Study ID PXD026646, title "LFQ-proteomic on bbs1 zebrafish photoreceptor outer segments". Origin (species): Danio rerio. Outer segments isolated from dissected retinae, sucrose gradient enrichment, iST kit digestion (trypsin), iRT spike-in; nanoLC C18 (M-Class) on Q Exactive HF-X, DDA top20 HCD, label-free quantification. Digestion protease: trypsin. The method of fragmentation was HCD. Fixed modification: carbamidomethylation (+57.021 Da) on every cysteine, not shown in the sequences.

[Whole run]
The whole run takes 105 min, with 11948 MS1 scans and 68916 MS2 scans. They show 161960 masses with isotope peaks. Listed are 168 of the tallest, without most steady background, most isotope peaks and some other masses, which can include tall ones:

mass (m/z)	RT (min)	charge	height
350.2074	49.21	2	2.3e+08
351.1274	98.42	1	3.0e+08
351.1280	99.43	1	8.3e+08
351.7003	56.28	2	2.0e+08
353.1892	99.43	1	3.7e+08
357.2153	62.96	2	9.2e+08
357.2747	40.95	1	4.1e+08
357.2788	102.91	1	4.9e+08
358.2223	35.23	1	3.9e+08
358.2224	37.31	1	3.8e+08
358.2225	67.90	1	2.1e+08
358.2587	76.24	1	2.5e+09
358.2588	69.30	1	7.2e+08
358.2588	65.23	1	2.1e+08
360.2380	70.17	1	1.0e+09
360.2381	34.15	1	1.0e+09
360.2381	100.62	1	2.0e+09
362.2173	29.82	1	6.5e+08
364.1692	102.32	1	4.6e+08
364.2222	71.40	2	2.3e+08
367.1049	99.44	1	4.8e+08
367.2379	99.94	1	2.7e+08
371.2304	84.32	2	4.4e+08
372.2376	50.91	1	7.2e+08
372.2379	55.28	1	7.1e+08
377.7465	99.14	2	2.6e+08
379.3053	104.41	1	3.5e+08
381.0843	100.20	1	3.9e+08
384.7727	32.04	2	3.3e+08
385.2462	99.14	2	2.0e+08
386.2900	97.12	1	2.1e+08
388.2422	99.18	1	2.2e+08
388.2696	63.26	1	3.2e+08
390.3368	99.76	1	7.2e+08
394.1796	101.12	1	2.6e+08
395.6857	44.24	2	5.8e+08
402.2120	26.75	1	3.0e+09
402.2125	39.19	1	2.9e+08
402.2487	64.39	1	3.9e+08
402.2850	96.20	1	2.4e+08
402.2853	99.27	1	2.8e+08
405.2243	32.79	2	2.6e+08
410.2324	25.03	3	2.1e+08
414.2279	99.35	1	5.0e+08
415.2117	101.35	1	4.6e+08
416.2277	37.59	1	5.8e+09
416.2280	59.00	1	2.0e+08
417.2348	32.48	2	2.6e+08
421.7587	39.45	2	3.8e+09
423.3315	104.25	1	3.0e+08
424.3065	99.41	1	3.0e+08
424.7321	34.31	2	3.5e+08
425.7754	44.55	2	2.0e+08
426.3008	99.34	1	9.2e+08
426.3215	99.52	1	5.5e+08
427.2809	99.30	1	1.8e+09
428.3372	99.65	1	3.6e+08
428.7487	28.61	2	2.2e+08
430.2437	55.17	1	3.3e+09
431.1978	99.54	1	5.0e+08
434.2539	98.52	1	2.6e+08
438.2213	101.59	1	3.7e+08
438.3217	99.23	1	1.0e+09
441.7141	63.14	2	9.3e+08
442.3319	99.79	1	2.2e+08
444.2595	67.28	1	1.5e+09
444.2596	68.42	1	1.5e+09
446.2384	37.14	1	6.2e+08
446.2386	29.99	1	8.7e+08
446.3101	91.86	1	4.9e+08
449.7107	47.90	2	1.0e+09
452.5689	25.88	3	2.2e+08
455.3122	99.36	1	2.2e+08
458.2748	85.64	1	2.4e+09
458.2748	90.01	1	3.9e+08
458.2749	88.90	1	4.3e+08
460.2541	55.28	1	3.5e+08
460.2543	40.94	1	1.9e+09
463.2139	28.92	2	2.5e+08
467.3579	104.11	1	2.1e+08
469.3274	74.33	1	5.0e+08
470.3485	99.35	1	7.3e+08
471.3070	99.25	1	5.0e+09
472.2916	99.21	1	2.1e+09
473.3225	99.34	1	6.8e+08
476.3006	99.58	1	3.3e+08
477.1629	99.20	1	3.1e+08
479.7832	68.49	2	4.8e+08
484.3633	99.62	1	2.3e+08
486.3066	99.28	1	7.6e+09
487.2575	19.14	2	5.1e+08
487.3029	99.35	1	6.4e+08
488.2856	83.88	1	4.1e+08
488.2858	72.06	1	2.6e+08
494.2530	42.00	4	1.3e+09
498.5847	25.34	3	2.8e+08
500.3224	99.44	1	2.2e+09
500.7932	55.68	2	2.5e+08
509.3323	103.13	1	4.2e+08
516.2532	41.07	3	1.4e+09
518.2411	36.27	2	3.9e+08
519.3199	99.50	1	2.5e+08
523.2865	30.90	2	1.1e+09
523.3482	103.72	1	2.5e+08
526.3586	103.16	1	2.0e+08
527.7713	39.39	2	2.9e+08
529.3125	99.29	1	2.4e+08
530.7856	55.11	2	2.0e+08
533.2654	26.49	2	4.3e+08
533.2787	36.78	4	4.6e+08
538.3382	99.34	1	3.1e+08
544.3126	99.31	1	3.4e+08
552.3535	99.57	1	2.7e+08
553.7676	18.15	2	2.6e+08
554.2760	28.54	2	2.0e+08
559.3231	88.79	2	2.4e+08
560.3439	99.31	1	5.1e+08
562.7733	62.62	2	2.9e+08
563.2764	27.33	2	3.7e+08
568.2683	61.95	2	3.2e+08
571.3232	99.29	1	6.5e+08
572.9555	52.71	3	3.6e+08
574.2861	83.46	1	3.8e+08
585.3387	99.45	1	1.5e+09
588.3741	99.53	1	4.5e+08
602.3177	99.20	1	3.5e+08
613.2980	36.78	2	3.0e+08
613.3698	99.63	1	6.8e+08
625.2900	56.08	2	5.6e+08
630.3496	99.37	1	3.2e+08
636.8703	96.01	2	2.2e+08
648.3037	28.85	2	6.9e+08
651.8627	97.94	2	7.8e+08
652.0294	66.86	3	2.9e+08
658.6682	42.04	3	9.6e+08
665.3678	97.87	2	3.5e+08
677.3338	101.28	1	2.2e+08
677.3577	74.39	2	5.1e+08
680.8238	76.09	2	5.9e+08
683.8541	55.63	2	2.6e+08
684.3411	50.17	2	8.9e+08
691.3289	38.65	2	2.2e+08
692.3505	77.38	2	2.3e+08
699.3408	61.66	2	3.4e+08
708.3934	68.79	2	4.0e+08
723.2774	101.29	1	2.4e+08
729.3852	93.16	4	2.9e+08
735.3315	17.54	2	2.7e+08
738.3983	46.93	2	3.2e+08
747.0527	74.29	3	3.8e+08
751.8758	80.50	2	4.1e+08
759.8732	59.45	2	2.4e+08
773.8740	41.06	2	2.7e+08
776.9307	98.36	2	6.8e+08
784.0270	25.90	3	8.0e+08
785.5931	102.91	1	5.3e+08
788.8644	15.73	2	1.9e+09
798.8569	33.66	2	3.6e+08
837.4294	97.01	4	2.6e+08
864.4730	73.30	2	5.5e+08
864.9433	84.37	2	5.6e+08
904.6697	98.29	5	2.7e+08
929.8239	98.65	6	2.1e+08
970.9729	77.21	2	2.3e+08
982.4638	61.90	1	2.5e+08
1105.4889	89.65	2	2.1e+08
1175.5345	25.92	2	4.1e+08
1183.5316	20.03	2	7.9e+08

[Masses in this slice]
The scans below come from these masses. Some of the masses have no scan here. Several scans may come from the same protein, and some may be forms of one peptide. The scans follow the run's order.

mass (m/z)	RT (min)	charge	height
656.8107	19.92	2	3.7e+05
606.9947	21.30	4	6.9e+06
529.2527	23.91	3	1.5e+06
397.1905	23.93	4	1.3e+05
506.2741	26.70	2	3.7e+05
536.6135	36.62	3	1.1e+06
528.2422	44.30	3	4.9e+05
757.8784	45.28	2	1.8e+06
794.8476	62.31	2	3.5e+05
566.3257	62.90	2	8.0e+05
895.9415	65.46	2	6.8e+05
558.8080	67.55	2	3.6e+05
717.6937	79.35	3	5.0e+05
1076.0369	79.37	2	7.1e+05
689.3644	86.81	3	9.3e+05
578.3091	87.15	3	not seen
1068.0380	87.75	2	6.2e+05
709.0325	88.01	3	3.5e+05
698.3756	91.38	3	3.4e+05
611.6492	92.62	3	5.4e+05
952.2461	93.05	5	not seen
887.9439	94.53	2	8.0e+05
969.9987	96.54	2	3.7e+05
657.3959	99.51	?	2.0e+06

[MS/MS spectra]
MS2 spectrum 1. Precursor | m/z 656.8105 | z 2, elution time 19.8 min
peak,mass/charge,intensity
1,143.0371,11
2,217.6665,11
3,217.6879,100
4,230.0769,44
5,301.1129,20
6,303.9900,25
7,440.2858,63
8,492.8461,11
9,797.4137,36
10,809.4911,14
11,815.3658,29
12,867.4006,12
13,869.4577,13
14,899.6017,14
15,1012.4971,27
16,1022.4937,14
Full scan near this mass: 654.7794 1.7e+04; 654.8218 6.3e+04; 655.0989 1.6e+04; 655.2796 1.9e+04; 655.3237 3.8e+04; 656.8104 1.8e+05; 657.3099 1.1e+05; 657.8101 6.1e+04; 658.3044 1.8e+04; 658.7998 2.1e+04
Peak labels:
- 440.2858: y4
- 797.4137: y8
- 1012.4971: y11 +GSA
- 230.0769: b2 +ND
- 301.1129: b3 +A
ID: NDAGSAGNGEPPVK
Assignment confidence: 90%
Runners-up: none in contention
Source protein: Hydroxysteroid dehydrogenase-like protein 2 (hsdl2, Q6P5L8)

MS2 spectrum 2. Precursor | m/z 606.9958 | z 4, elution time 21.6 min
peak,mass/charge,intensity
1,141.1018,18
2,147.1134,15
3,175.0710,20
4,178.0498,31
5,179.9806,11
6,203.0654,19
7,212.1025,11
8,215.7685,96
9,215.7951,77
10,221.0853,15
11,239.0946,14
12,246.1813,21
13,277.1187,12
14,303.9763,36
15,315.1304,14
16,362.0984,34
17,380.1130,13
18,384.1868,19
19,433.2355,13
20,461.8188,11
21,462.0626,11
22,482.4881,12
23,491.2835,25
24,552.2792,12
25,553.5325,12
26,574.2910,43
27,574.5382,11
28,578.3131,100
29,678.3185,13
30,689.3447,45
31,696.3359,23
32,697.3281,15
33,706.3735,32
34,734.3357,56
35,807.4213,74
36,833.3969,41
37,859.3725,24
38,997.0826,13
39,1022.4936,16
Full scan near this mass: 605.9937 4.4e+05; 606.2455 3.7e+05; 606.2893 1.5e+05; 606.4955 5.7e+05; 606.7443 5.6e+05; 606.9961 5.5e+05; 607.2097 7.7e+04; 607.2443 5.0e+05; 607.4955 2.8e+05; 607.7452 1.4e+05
Peak labels: none
ID: no peptide assigned

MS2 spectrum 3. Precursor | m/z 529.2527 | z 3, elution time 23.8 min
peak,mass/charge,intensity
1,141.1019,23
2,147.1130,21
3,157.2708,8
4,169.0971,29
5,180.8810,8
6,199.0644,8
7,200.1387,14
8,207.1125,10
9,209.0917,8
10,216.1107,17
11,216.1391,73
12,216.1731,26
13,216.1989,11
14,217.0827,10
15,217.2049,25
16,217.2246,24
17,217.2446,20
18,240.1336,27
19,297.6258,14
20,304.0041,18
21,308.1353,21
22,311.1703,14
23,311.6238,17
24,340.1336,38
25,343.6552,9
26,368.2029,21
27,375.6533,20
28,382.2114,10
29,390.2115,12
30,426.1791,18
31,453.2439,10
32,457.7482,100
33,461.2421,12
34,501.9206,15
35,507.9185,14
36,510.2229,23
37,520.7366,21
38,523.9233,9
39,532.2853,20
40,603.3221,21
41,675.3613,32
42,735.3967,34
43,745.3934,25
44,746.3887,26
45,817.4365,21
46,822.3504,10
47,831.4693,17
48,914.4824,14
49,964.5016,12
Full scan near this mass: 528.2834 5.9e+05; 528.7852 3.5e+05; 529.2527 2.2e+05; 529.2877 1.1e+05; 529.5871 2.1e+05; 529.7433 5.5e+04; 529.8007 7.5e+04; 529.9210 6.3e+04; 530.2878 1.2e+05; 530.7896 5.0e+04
Peak labels:
- 147.1130: y1 +K
- 735.3967: y7
- 368.2029: y7++
- 964.5016: y10 +GAT
- 311.6238: b5++
- 340.1336: b6++ +G
- 375.6533: b7++ +A
- 426.1791: b8++ +T
- 510.2229: b10++ +PA
- 200.1387: y2-H2O
- 311.1703: y6-NH3++
- 507.9185: precursor-CH4SO+++
ID: HM[+15.9949]EAHGATPAFTTAK
Assignment confidence: 90%
Runners-up: none in contention
Source protein: Hydroxysteroid dehydrogenase-like protein 2 (hsdl2, Q6P5L8)

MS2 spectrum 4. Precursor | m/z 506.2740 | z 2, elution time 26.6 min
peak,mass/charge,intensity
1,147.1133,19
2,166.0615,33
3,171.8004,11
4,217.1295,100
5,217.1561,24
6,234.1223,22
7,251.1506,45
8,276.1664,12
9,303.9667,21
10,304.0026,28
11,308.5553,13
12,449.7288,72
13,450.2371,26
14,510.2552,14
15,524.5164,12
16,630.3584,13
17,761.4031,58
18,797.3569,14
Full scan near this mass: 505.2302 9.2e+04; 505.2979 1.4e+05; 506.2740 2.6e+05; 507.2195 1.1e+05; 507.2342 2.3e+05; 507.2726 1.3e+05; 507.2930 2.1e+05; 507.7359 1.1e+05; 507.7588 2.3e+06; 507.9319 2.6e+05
Peak labels:
- 147.1133: y1 +K
- 630.3584: y5
- 761.4031: y6 +M
- 449.7288: y7++ +H
- 251.1506: b2 +IH
- 510.2552: b4 +MQ
ID: IHMQLQNK
Assignment confidence: 99%
Runners-up: none in contention
Source protein: N-ethylmaleimide-sensitive factor attachment protein, beta b (napbb, F1Q9P4)

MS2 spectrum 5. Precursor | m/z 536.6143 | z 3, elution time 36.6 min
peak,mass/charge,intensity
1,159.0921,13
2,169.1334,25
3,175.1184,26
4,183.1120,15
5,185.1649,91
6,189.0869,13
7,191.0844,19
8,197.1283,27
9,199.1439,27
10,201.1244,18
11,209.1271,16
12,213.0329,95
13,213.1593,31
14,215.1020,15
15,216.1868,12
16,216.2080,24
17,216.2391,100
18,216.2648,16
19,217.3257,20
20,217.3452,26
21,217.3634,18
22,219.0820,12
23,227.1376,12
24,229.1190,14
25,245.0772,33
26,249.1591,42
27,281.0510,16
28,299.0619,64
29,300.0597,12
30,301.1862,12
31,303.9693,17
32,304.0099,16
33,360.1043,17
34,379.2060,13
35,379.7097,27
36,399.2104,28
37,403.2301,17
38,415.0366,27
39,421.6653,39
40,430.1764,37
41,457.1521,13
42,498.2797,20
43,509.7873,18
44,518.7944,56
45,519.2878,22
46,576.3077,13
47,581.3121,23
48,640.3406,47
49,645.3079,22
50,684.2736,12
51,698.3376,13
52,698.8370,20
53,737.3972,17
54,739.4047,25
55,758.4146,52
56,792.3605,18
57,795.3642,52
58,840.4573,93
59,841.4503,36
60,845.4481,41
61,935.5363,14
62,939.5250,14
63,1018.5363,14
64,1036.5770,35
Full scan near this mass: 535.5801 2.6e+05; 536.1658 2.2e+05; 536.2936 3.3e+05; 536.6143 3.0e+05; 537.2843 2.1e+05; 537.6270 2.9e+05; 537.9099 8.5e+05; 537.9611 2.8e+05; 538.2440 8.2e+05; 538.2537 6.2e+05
Peak labels:
- 301.1862: y3 +GPK
- 640.3406: y6 +THT
- 739.4047: y7 +V
- 840.4573: y8 +T
- 939.5250: y9 +V
- 1036.5770: y10 +P
- 518.7944: y10++
- 576.3077: y11++ +D
- 698.3376: y13++ +DE
- 213.1593: b2 +IV
- 227.1376: y2-NH3
- 509.7873: y10-H2O++
- 185.1649: a2
- 360.1043: int. DED
- 698.8370: y13++ iso1
ID: IVDEDPVTVTHTGPK
Assignment confidence: 99%
Runners-up: none in contention
Source protein: Pdc2 protein (pdcb, Q6DH10)

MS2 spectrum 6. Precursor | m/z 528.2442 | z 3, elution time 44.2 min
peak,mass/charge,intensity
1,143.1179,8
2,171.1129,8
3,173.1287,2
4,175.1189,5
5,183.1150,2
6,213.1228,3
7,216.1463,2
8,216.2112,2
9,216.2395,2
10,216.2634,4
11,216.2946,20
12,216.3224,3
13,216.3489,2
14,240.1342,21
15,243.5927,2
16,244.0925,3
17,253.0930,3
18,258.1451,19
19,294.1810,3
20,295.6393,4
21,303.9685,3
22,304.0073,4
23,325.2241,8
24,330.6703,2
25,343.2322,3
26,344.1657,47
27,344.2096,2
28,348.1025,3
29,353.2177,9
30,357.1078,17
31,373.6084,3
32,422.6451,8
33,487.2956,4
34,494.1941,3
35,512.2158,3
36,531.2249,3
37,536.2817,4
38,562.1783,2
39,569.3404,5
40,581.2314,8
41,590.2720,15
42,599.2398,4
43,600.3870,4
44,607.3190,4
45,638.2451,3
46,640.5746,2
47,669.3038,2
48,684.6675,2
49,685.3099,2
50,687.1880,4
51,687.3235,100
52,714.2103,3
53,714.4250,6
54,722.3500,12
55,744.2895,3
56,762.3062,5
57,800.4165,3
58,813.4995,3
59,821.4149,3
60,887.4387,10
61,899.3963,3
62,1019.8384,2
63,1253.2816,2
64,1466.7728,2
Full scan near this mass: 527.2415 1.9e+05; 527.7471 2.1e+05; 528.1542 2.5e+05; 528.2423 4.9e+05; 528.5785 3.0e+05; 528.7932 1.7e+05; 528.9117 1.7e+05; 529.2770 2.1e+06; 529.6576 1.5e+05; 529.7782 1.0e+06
Peak labels:
- 294.1810: y2 +FK
- 183.1150: y3++ +A
- 240.1342: y4++ +N
- 536.2817: y5 +G
- 607.3190: y6 +A
- 722.3500: y7 +D
- 821.4149: y8 +V
- 253.0930: b2 +HD
- 599.2398: b6
- 762.3062: b7 +Y
- 494.1941: b5-H2O
- 581.2314: b6-H2O
- 744.2895: b7-H2O
ID: HDSATSYVDAGNAFK
Assignment confidence: 99%
Runners-up: none in contention
Source protein: N-ethylmaleimide-sensitive factor attachment protein, beta b (napbb, F1Q9P4)

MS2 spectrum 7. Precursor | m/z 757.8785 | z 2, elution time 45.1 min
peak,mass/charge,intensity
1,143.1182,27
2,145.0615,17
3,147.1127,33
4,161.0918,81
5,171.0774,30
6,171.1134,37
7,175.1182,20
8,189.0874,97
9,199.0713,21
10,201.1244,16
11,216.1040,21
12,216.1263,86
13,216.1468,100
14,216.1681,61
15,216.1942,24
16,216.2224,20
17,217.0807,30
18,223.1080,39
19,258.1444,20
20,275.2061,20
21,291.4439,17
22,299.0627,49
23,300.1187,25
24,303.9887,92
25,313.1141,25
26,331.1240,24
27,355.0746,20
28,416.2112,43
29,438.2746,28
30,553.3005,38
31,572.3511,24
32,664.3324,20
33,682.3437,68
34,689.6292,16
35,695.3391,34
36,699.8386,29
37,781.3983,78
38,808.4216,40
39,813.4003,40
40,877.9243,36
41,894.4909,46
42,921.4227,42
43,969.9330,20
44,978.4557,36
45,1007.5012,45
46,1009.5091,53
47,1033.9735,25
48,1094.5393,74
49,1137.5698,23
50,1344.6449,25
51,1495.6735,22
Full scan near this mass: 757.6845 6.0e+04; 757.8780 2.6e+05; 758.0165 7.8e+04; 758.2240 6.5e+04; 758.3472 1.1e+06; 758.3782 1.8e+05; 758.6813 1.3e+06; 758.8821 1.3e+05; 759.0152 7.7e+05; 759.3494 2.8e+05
Peak labels:
- 147.1127: y1 +K
- 695.3391: y5
- 808.4216: y6 +L
- 1007.5012: y8 +AQ
- 1094.5393: y9 +S
- 1344.6449: y11 +SY
- 171.1134: b2 +VA
- 258.1444: b3 +S
- 699.8386: y12-NH3++
- 143.1182: a2
ID: VASYSAQLEQYQK
Assignment confidence: 99%
Runners-up: none in contention
Source protein: N-ethylmaleimide-sensitive factor attachment protein, beta b (napbb, F1Q9P4)

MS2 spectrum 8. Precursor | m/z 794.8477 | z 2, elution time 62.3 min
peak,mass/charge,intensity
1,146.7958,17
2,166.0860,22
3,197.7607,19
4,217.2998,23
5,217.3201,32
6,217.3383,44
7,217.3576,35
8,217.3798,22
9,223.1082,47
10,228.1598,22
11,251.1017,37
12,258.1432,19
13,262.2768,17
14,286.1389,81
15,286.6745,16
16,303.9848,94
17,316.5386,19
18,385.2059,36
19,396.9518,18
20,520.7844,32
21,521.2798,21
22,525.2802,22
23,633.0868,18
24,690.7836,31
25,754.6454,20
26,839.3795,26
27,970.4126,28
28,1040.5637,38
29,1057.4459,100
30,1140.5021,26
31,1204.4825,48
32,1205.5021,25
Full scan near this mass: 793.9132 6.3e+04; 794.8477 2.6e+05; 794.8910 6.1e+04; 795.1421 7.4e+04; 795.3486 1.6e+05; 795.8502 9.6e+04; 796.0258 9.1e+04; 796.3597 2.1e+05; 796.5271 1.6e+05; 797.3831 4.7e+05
Peak labels:
- 839.3795: y7
- 970.4126: y8 +M
- 1057.4459: y9 +S
- 1204.4825: y10 +M[+15.9949]
- 286.1389: b3 +ADV
- 385.2059: b4 +V
- 258.1432: a3
ID: ADVVM[+15.9949]SMDSEDFVK
Assignment confidence: 90%
Runners-up: none in contention
Source protein: Hydroxysteroid dehydrogenase-like protein 2 (hsdl2, Q6P5L8)

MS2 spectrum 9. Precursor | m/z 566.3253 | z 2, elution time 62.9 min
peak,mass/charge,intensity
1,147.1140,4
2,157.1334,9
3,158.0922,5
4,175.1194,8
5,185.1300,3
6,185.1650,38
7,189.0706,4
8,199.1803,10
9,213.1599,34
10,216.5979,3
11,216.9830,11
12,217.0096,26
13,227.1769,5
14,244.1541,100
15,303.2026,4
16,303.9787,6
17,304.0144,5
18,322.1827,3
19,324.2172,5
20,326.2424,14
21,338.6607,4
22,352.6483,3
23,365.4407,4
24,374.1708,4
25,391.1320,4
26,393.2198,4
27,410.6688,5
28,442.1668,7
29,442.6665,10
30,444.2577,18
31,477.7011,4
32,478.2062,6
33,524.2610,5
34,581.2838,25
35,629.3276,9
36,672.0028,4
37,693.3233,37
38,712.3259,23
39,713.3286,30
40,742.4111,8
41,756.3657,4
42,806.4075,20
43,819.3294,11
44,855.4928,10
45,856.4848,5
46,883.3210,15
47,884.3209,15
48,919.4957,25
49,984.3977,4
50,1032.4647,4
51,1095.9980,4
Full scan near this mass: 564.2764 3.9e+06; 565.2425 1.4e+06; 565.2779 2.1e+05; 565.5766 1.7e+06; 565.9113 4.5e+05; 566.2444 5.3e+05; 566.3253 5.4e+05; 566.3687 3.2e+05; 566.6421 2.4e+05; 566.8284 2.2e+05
Peak labels:
- 147.1140: y1 +K
- 303.2026: y3 +VG
- 693.3233: y7
- 806.4075: y8 +L
- 919.4957: y9 +L
- 213.1599: b2 +LV
- 326.2424: b3 +L
- 629.3276: y7-CH4SO
- 742.4111: y8-CH4SO
- 855.4928: y9-CH4SO
- 185.1650: a2
ID: LVLLGDM[+15.9949]AVGK
Assignment confidence: 98%
Runners-up: none in contention
Source protein: Ras-related protein Rab-5B isoform X1 (rab5b, A0AB32TXV7)

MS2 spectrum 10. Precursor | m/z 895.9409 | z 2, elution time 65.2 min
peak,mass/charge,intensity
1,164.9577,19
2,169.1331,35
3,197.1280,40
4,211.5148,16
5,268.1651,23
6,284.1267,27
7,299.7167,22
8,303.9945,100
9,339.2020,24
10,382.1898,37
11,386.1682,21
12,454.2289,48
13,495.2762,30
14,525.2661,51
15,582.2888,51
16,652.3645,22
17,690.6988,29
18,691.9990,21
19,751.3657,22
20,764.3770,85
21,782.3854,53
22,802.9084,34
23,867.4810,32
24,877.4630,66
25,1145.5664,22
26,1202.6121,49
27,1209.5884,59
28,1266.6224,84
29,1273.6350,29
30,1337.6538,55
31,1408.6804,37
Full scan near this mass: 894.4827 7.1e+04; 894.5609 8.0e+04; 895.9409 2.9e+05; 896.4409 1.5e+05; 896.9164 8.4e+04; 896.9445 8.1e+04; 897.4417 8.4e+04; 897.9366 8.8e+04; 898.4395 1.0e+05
Peak labels:
- 1209.5884: y10
- 1266.6224: y11 +G
- 1337.6538: y12 +A
- 1408.6804: y13 +A
- 802.9084: y15++ +PV
- 284.1267: b3 +ADP
- 454.2289: b5 +VA
- 525.2661: b6 +A
- 582.2888: b7 +G
- 1202.6121: y11-CH4SO
- 268.1651: int. PVA
- 339.2020: int. PVAA
ID: ADPVAAGPVSEM[+15.9949]FNTIR
Assignment confidence: 90%
Runners-up: none in contention
Source protein: Hydroxysteroid dehydrogenase-like protein 2 (hsdl2, Q6P5L8)

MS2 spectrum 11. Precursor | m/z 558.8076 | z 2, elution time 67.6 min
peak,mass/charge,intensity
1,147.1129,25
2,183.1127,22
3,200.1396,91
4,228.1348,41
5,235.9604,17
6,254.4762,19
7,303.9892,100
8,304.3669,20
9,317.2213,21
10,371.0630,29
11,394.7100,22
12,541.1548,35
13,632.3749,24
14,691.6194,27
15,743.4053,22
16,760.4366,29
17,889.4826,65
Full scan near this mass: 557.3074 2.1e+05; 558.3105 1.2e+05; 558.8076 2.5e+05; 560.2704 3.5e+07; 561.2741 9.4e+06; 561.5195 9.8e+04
Peak labels:
- 147.1129: y1 +K
- 317.2213: y3 +AV
- 632.3749: y6 +MAL
- 760.4366: y7 +Q
- 889.4826: y8 +E
- 228.1348: b2 +NL
- 743.4053: y7-NH3
- 200.1396: a2
ID: NLEQMALAVK
Assignment confidence: 95%
Runners-up: none in contention
Source protein: Large ribosomal subunit protein uL18m (mrpl18, Q08BK7)

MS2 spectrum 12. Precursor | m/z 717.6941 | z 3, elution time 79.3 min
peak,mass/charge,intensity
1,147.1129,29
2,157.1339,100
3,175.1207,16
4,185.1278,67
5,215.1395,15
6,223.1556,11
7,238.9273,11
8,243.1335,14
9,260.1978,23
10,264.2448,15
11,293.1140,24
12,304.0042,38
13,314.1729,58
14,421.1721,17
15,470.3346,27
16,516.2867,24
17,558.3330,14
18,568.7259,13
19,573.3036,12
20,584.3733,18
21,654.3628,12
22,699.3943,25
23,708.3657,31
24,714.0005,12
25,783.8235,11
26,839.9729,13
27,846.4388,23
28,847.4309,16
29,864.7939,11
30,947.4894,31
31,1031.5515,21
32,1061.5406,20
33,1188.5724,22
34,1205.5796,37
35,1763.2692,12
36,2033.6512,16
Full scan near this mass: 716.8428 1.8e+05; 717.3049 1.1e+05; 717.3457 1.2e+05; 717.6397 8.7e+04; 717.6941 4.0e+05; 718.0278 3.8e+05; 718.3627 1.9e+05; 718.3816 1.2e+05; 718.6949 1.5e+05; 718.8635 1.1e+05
Peak labels:
- 147.1129: y1 +K
- 260.1978: y2 +L
- 470.3346: y4 +PL
- 584.3733: y5 +N
- 699.3943: y6 +D
- 846.4388: y7 +M[+15.9949]
- 947.4894: y8 +T
- 1061.5406: y9 +N
- 1205.5796: y11 +GS
- 185.1278: b2 +AI
- 314.1729: b3 +E
- 847.4309: b7
- 1188.5724: y11-NH3
- 157.1339: a2
- 215.1395: int. IE-CO
- 243.1335: int. IE
- 293.1140: int. YE
- 421.1721: int. YEQ
ID: AIEIYEQVGSNTM[+15.9949]DNPLLK
Assignment confidence: 99%
Runners-up: none in contention
Source protein: N-ethylmaleimide-sensitive factor attachment protein, beta b (napbb, F1Q9P4)

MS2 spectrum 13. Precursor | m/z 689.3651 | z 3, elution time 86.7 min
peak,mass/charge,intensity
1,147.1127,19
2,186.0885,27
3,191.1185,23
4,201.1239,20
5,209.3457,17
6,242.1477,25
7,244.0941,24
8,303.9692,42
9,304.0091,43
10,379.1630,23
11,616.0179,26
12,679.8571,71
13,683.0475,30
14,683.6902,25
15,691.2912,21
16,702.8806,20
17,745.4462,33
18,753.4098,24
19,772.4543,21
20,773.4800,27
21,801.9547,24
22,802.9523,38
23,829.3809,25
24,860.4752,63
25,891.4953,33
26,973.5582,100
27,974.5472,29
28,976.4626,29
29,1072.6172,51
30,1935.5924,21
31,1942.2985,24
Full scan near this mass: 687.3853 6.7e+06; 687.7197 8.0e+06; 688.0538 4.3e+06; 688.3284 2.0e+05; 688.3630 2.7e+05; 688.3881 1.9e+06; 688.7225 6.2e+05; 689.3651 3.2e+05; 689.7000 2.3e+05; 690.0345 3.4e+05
Peak labels:
- 147.1127: y1 +K
- 745.4462: y6
- 860.4752: y7 +D
- 973.5582: y8 +I
- 1072.6172: y9 +V
- 702.8806: y12++ +GQF
- 753.4098: y13++ +T
- 829.3809: b8-H2O
- 976.4626: b9-H2O
- 683.6902: precursor-NH3+++
ID: QPTSFTGQFVIDEDILKK
Assignment confidence: 90%
Runners-up: none in contention
Source protein: Hydroxysteroid dehydrogenase-like protein 2 (hsdl2, Q6P5L8)

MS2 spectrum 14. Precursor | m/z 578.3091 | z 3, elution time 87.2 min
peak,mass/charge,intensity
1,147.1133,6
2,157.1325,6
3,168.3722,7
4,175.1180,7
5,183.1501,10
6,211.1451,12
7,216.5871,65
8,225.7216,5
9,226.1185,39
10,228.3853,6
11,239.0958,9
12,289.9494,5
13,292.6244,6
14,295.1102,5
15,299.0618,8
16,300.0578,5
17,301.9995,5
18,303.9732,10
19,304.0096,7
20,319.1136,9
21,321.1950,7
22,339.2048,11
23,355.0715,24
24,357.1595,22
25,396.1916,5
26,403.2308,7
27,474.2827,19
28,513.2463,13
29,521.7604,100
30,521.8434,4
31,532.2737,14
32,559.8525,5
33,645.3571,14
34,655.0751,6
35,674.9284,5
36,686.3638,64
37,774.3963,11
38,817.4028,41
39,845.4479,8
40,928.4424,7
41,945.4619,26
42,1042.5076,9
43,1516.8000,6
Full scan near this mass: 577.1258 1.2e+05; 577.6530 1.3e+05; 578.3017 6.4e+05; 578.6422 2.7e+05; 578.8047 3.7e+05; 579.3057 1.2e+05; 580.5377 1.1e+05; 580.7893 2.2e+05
Peak labels:
- 147.1133: y1 +K
- 403.2308: y5
- 532.2737: y6 +E
- 774.3963: y8 +EI
- 845.4479: y9 +A
- 211.1451: b2 +LP
- 645.3571: b6
- 183.1501: a2
ID: LPGTIYTAAAEIEAAGGK
Assignment confidence: 90%
Runners-up: none in contention
Source protein: Hydroxysteroid dehydrogenase-like protein 2 (hsdl2, Q6P5L8)

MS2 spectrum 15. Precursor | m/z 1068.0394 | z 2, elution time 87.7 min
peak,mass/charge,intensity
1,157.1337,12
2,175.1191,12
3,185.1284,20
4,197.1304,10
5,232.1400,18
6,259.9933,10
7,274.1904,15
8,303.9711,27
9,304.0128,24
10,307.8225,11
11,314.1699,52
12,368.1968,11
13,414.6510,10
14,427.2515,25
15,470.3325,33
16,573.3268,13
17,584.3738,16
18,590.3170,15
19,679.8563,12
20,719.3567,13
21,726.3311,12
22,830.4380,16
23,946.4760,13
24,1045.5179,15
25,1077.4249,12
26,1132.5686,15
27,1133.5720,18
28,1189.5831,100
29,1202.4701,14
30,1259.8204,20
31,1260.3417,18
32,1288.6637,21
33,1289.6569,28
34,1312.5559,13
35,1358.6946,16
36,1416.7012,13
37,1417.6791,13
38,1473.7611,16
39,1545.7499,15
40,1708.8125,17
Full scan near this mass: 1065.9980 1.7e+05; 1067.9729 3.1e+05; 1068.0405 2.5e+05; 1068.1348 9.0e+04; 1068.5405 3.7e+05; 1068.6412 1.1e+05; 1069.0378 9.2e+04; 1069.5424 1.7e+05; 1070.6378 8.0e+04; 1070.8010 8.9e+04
Relative to scan 12, this peptide measures about 16.00 Da lighter. Recurring here: that scan's b2, b3, y4 and y5. Moved by the same mass: that scan's y7 to 830.4380, y11 to 1189.5831.
Peak labels:
- 470.3325: y4
- 584.3738: y5 +N
- 830.4380: y7 +MD
- 1045.5179: y9 +NT
- 1132.5686: y10 +S
- 1189.5831: y11 +G
- 1288.6637: y12 +V
- 1416.7012: y13 +Q
- 1545.7499: y14 +E
- 1708.8125: y15 +Y
- 185.1284: b2 +AI
- 314.1699: b3 +E
- 427.2515: b4 +I
- 590.3170: b5 +Y
- 719.3567: b6 +E
- 946.4760: b8 +QV
- 157.1337: a2
- 1133.5720: y10 iso1
- 1289.6569: y12 iso1
ID: AIEIYEQVGSNTMDNPLLK
Assignment confidence: 99%
Runners-up: none in contention
Source protein: N-ethylmaleimide-sensitive factor attachment protein, beta b (napbb, F1Q9P4)

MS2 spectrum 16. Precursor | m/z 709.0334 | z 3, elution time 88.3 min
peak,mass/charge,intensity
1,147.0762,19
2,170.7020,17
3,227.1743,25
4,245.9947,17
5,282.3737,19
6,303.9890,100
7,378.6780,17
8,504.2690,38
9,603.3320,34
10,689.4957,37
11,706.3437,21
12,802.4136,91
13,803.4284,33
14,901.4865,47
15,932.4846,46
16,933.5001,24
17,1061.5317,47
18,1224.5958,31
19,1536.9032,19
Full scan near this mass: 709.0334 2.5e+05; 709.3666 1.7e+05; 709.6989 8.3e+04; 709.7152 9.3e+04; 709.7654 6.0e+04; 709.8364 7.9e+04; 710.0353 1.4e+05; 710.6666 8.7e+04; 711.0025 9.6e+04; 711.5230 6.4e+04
Peak labels:
- 504.2690: y4
- 603.3320: y5 +V
- 932.4846: y8 +SEL
- 1061.5317: y9 +E
- 1224.5958: y10 +Y
- 802.4136: b7
- 901.4865: b8 +V
ID: HHITIAEVYESELVDIEK
Assignment confidence: 90%
Runners-up: none in contention
Source protein: N-ethylmaleimide-sensitive factor attachment protein, beta b (napbb, F1Q9P4)

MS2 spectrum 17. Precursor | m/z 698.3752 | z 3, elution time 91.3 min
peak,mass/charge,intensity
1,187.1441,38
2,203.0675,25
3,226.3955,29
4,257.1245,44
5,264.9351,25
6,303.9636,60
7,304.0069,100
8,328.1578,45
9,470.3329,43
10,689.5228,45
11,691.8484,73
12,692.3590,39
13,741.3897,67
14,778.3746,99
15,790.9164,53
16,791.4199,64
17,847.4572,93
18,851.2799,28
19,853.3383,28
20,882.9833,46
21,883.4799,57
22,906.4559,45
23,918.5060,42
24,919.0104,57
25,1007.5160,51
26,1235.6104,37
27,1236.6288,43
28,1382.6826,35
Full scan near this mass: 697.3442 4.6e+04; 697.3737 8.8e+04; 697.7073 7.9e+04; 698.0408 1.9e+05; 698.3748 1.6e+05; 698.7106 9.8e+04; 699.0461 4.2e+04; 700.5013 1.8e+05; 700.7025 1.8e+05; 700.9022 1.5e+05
Peak labels:
- 778.3746: y6
- 906.4559: y7 +K
- 1007.5160: y8 +T
- 1235.6104: y10 +DI
- 1382.6826: y11 +F
- 691.8484: y11++
- 741.3897: y12++ +V
- 790.9164: y13++ +V
- 847.4572: y14++ +I
- 882.9833: y15++ +A
- 918.5060: y16++ +A
- 257.1245: b3 +GAQ
- 328.1578: b4 +A
- 692.3590: precursor-NH3+++
- 791.4199: y13++ iso1
- 883.4799: y15++ iso1
- 919.0104: y16++ iso1
ID: GAQAAIVVFDITKPETFER at M+1
Assignment confidence: 99%
Runners-up: none in contention
Source protein: Ras-related protein Rab-5B isoform X1 (rab5b, A0AB32TXV7)

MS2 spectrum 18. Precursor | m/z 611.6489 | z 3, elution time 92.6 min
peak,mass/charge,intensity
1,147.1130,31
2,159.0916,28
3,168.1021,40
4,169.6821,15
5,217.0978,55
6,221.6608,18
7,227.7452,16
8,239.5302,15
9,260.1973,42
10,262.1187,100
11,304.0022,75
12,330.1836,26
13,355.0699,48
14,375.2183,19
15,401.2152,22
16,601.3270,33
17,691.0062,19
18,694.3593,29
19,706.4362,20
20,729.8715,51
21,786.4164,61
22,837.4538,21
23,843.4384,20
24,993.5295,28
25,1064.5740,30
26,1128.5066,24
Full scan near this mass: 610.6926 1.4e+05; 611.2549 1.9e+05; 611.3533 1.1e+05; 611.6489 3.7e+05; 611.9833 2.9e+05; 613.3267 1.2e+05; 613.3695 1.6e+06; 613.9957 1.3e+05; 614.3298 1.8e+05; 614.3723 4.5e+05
Peak labels:
- 147.1130: y1 +K
- 260.1973: y2 +L
- 375.2183: y3 +D
- 837.4538: y6 +WYL
- 993.5295: y8 +GV
- 1064.5740: y9 +A
- 601.3270: y10++ +H
- 694.3593: y12++ +GE
- 786.4164: y14++ +LA
- 843.4384: y15++ +N
- 262.1187: b2 +FN
- 729.8715: b13++
- 159.0916: imm. W
ID: FNLAGEHAGVWYLDLK
Assignment confidence: 99%
Runners-up: none in contention
Source protein: Hydroxysteroid dehydrogenase-like protein 2 (hsdl2, Q6P5L8)

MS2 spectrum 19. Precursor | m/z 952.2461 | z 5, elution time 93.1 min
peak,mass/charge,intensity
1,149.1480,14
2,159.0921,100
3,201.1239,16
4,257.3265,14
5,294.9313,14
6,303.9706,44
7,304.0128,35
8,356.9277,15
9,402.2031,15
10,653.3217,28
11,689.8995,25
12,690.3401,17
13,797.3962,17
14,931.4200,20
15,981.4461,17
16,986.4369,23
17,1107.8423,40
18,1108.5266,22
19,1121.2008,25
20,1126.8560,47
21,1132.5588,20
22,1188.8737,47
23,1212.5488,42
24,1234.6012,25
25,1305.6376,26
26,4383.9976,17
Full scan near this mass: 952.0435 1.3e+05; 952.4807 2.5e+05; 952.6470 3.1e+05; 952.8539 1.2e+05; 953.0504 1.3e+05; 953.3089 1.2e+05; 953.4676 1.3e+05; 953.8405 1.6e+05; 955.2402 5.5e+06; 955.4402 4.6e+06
Peak labels: none
ID: none found

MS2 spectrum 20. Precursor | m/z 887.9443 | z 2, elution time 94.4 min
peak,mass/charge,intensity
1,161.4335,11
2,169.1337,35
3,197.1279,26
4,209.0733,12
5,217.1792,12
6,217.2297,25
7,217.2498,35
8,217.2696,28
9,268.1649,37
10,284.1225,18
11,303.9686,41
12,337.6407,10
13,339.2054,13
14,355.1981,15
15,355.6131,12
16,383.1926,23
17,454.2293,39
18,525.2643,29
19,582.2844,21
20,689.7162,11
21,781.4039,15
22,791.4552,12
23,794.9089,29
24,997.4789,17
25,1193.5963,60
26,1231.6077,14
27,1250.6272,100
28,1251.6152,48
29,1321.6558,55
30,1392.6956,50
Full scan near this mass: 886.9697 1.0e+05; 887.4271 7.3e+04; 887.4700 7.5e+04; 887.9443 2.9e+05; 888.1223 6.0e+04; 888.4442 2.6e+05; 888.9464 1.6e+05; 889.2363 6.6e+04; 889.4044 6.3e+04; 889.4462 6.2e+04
Against scan 10, the neutral mass is about 15.99 Da lighter. Recurring here: scan 10's b3, b5, b6 and b7. Moved by the same mass, divided by the ion's charge: that scan's y10 to 1193.5963, y11 to 1250.6272, y12 to 1321.6558, y13 to 1392.6956, y15++ to 794.9089.
Peak labels:
- 781.4039: y6
- 997.4789: y8 +SE
- 1193.5963: y10 +PV
- 1250.6272: y11 +G
- 1321.6558: y12 +A
- 1392.6956: y13 +A
- 794.9089: y15++ +PV
- 284.1225: b3 +ADP
- 383.1926: b4 +V
- 454.2293: b5 +A
- 525.2643: b6 +A
- 582.2844: b7 +G
- 355.1981: a4
- 169.1337: int. PV-CO
- 197.1279: int. PV
- 268.1649: int. PVA
- 339.2054: int. PVAA
ID: ADPVAAGPVSEMFNTIR
Assignment confidence: 99%
Runners-up: none in contention
Source protein: Hydroxysteroid dehydrogenase-like protein 2 (hsdl2, Q6P5L8)

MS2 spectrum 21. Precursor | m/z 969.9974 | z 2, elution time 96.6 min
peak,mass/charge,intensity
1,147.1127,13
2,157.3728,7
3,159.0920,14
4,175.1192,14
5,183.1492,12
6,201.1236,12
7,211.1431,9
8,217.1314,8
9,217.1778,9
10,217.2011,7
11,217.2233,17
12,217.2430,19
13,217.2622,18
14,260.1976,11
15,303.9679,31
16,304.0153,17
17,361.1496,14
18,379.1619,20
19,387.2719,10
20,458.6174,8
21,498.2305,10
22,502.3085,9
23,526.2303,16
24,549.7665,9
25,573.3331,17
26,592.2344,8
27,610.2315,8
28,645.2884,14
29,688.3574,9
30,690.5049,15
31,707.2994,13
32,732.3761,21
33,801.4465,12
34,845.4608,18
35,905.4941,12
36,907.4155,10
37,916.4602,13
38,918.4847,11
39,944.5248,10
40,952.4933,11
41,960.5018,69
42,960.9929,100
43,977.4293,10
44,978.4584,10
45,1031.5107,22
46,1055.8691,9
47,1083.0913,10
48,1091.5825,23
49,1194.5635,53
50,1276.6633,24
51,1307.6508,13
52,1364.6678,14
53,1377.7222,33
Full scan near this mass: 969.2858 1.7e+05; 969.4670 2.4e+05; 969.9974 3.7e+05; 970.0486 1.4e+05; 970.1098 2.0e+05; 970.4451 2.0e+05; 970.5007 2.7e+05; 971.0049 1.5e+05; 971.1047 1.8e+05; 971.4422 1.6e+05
Peak labels:
- 147.1127: y1 +K
- 260.1976: y2 +L
- 732.3761: y6
- 845.4608: y7 +I
- 944.5248: y8 +V
- 1091.5825: y9 +F
- 1276.6633: y11 +GQ
- 1377.7222: y12 +T
- 645.2884: b6-NH3
- 977.4293: b9-NH3
- 960.5018: precursor-H2O++
- 960.9929: precursor-NH3++
ID: QPTSFTGQFVIDEDILK at M+1
Assignment confidence: 99%
Runners-up: none in contention
Source protein: Hydroxysteroid dehydrogenase-like protein 2 (hsdl2, Q6P5L8)

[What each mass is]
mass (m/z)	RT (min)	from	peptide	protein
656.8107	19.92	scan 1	NDAGSAGNGEPPVK	hsdl2
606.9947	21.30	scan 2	unassigned	-
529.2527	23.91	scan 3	HM[+15.9949]EAHGATPAFTTAK	hsdl2
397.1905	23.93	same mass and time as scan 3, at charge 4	HM[+15.9949]EAHGATPAFTTAK	hsdl2
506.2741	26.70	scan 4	IHMQLQNK	napbb
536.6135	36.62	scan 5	IVDEDPVTVTHTGPK	pdcb
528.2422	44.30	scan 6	HDSATSYVDAGNAFK	napbb
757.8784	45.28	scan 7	VASYSAQLEQYQK	napbb
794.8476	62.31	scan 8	ADVVM[+15.9949]SMDSEDFVK	hsdl2
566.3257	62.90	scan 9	LVLLGDM[+15.9949]AVGK	rab5b
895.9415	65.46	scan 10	ADPVAAGPVSEM[+15.9949]FNTIR	hsdl2
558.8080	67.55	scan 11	NLEQMALAVK	mrpl18
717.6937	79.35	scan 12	AIEIYEQVGSNTM[+15.9949]DNPLLK	napbb
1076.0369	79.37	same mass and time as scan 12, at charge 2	AIEIYEQVGSNTM[+15.9949]DNPLLK	napbb
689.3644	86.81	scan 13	QPTSFTGQFVIDEDILKK	hsdl2
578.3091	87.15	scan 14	LPGTIYTAAAEIEAAGGK	hsdl2
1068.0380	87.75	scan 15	AIEIYEQVGSNTMDNPLLK	napbb
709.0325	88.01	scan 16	HHITIAEVYESELVDIEK	napbb
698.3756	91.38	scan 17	GAQAAIVVFDITKPETFER at M+1	rab5b
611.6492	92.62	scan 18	FNLAGEHAGVWYLDLK	hsdl2
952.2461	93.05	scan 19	unassigned	-
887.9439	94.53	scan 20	ADPVAAGPVSEMFNTIR	hsdl2
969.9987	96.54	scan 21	QPTSFTGQFVIDEDILK at M+1	hsdl2
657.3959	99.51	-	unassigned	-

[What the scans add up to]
- Scans 1, 3, 8, 10, 13, 14, 18, 20 and 21: 8 peptides of Hydroxysteroid dehydrogenase-like protein 2 (hsdl2, Q6P5L8). These scans cover residues 50-67, 234-251, 284-315 and 332-375 of its 415 residues.
- Scans 4, 6, 7, 12, 15 and 16: 5 peptides of N-ethylmaleimide-sensitive factor attachment protein, beta b (napbb, F1Q9P4). These scans cover residues 71-93, 123-140 and 168-199 of its 295 residues.
- Scans 9 and 17: 2 peptides of Ras-related protein Rab-5B isoform X1 (rab5b, A0AB32TXV7). These scans cover residues 23-33 and 92-110 of its 214 residues.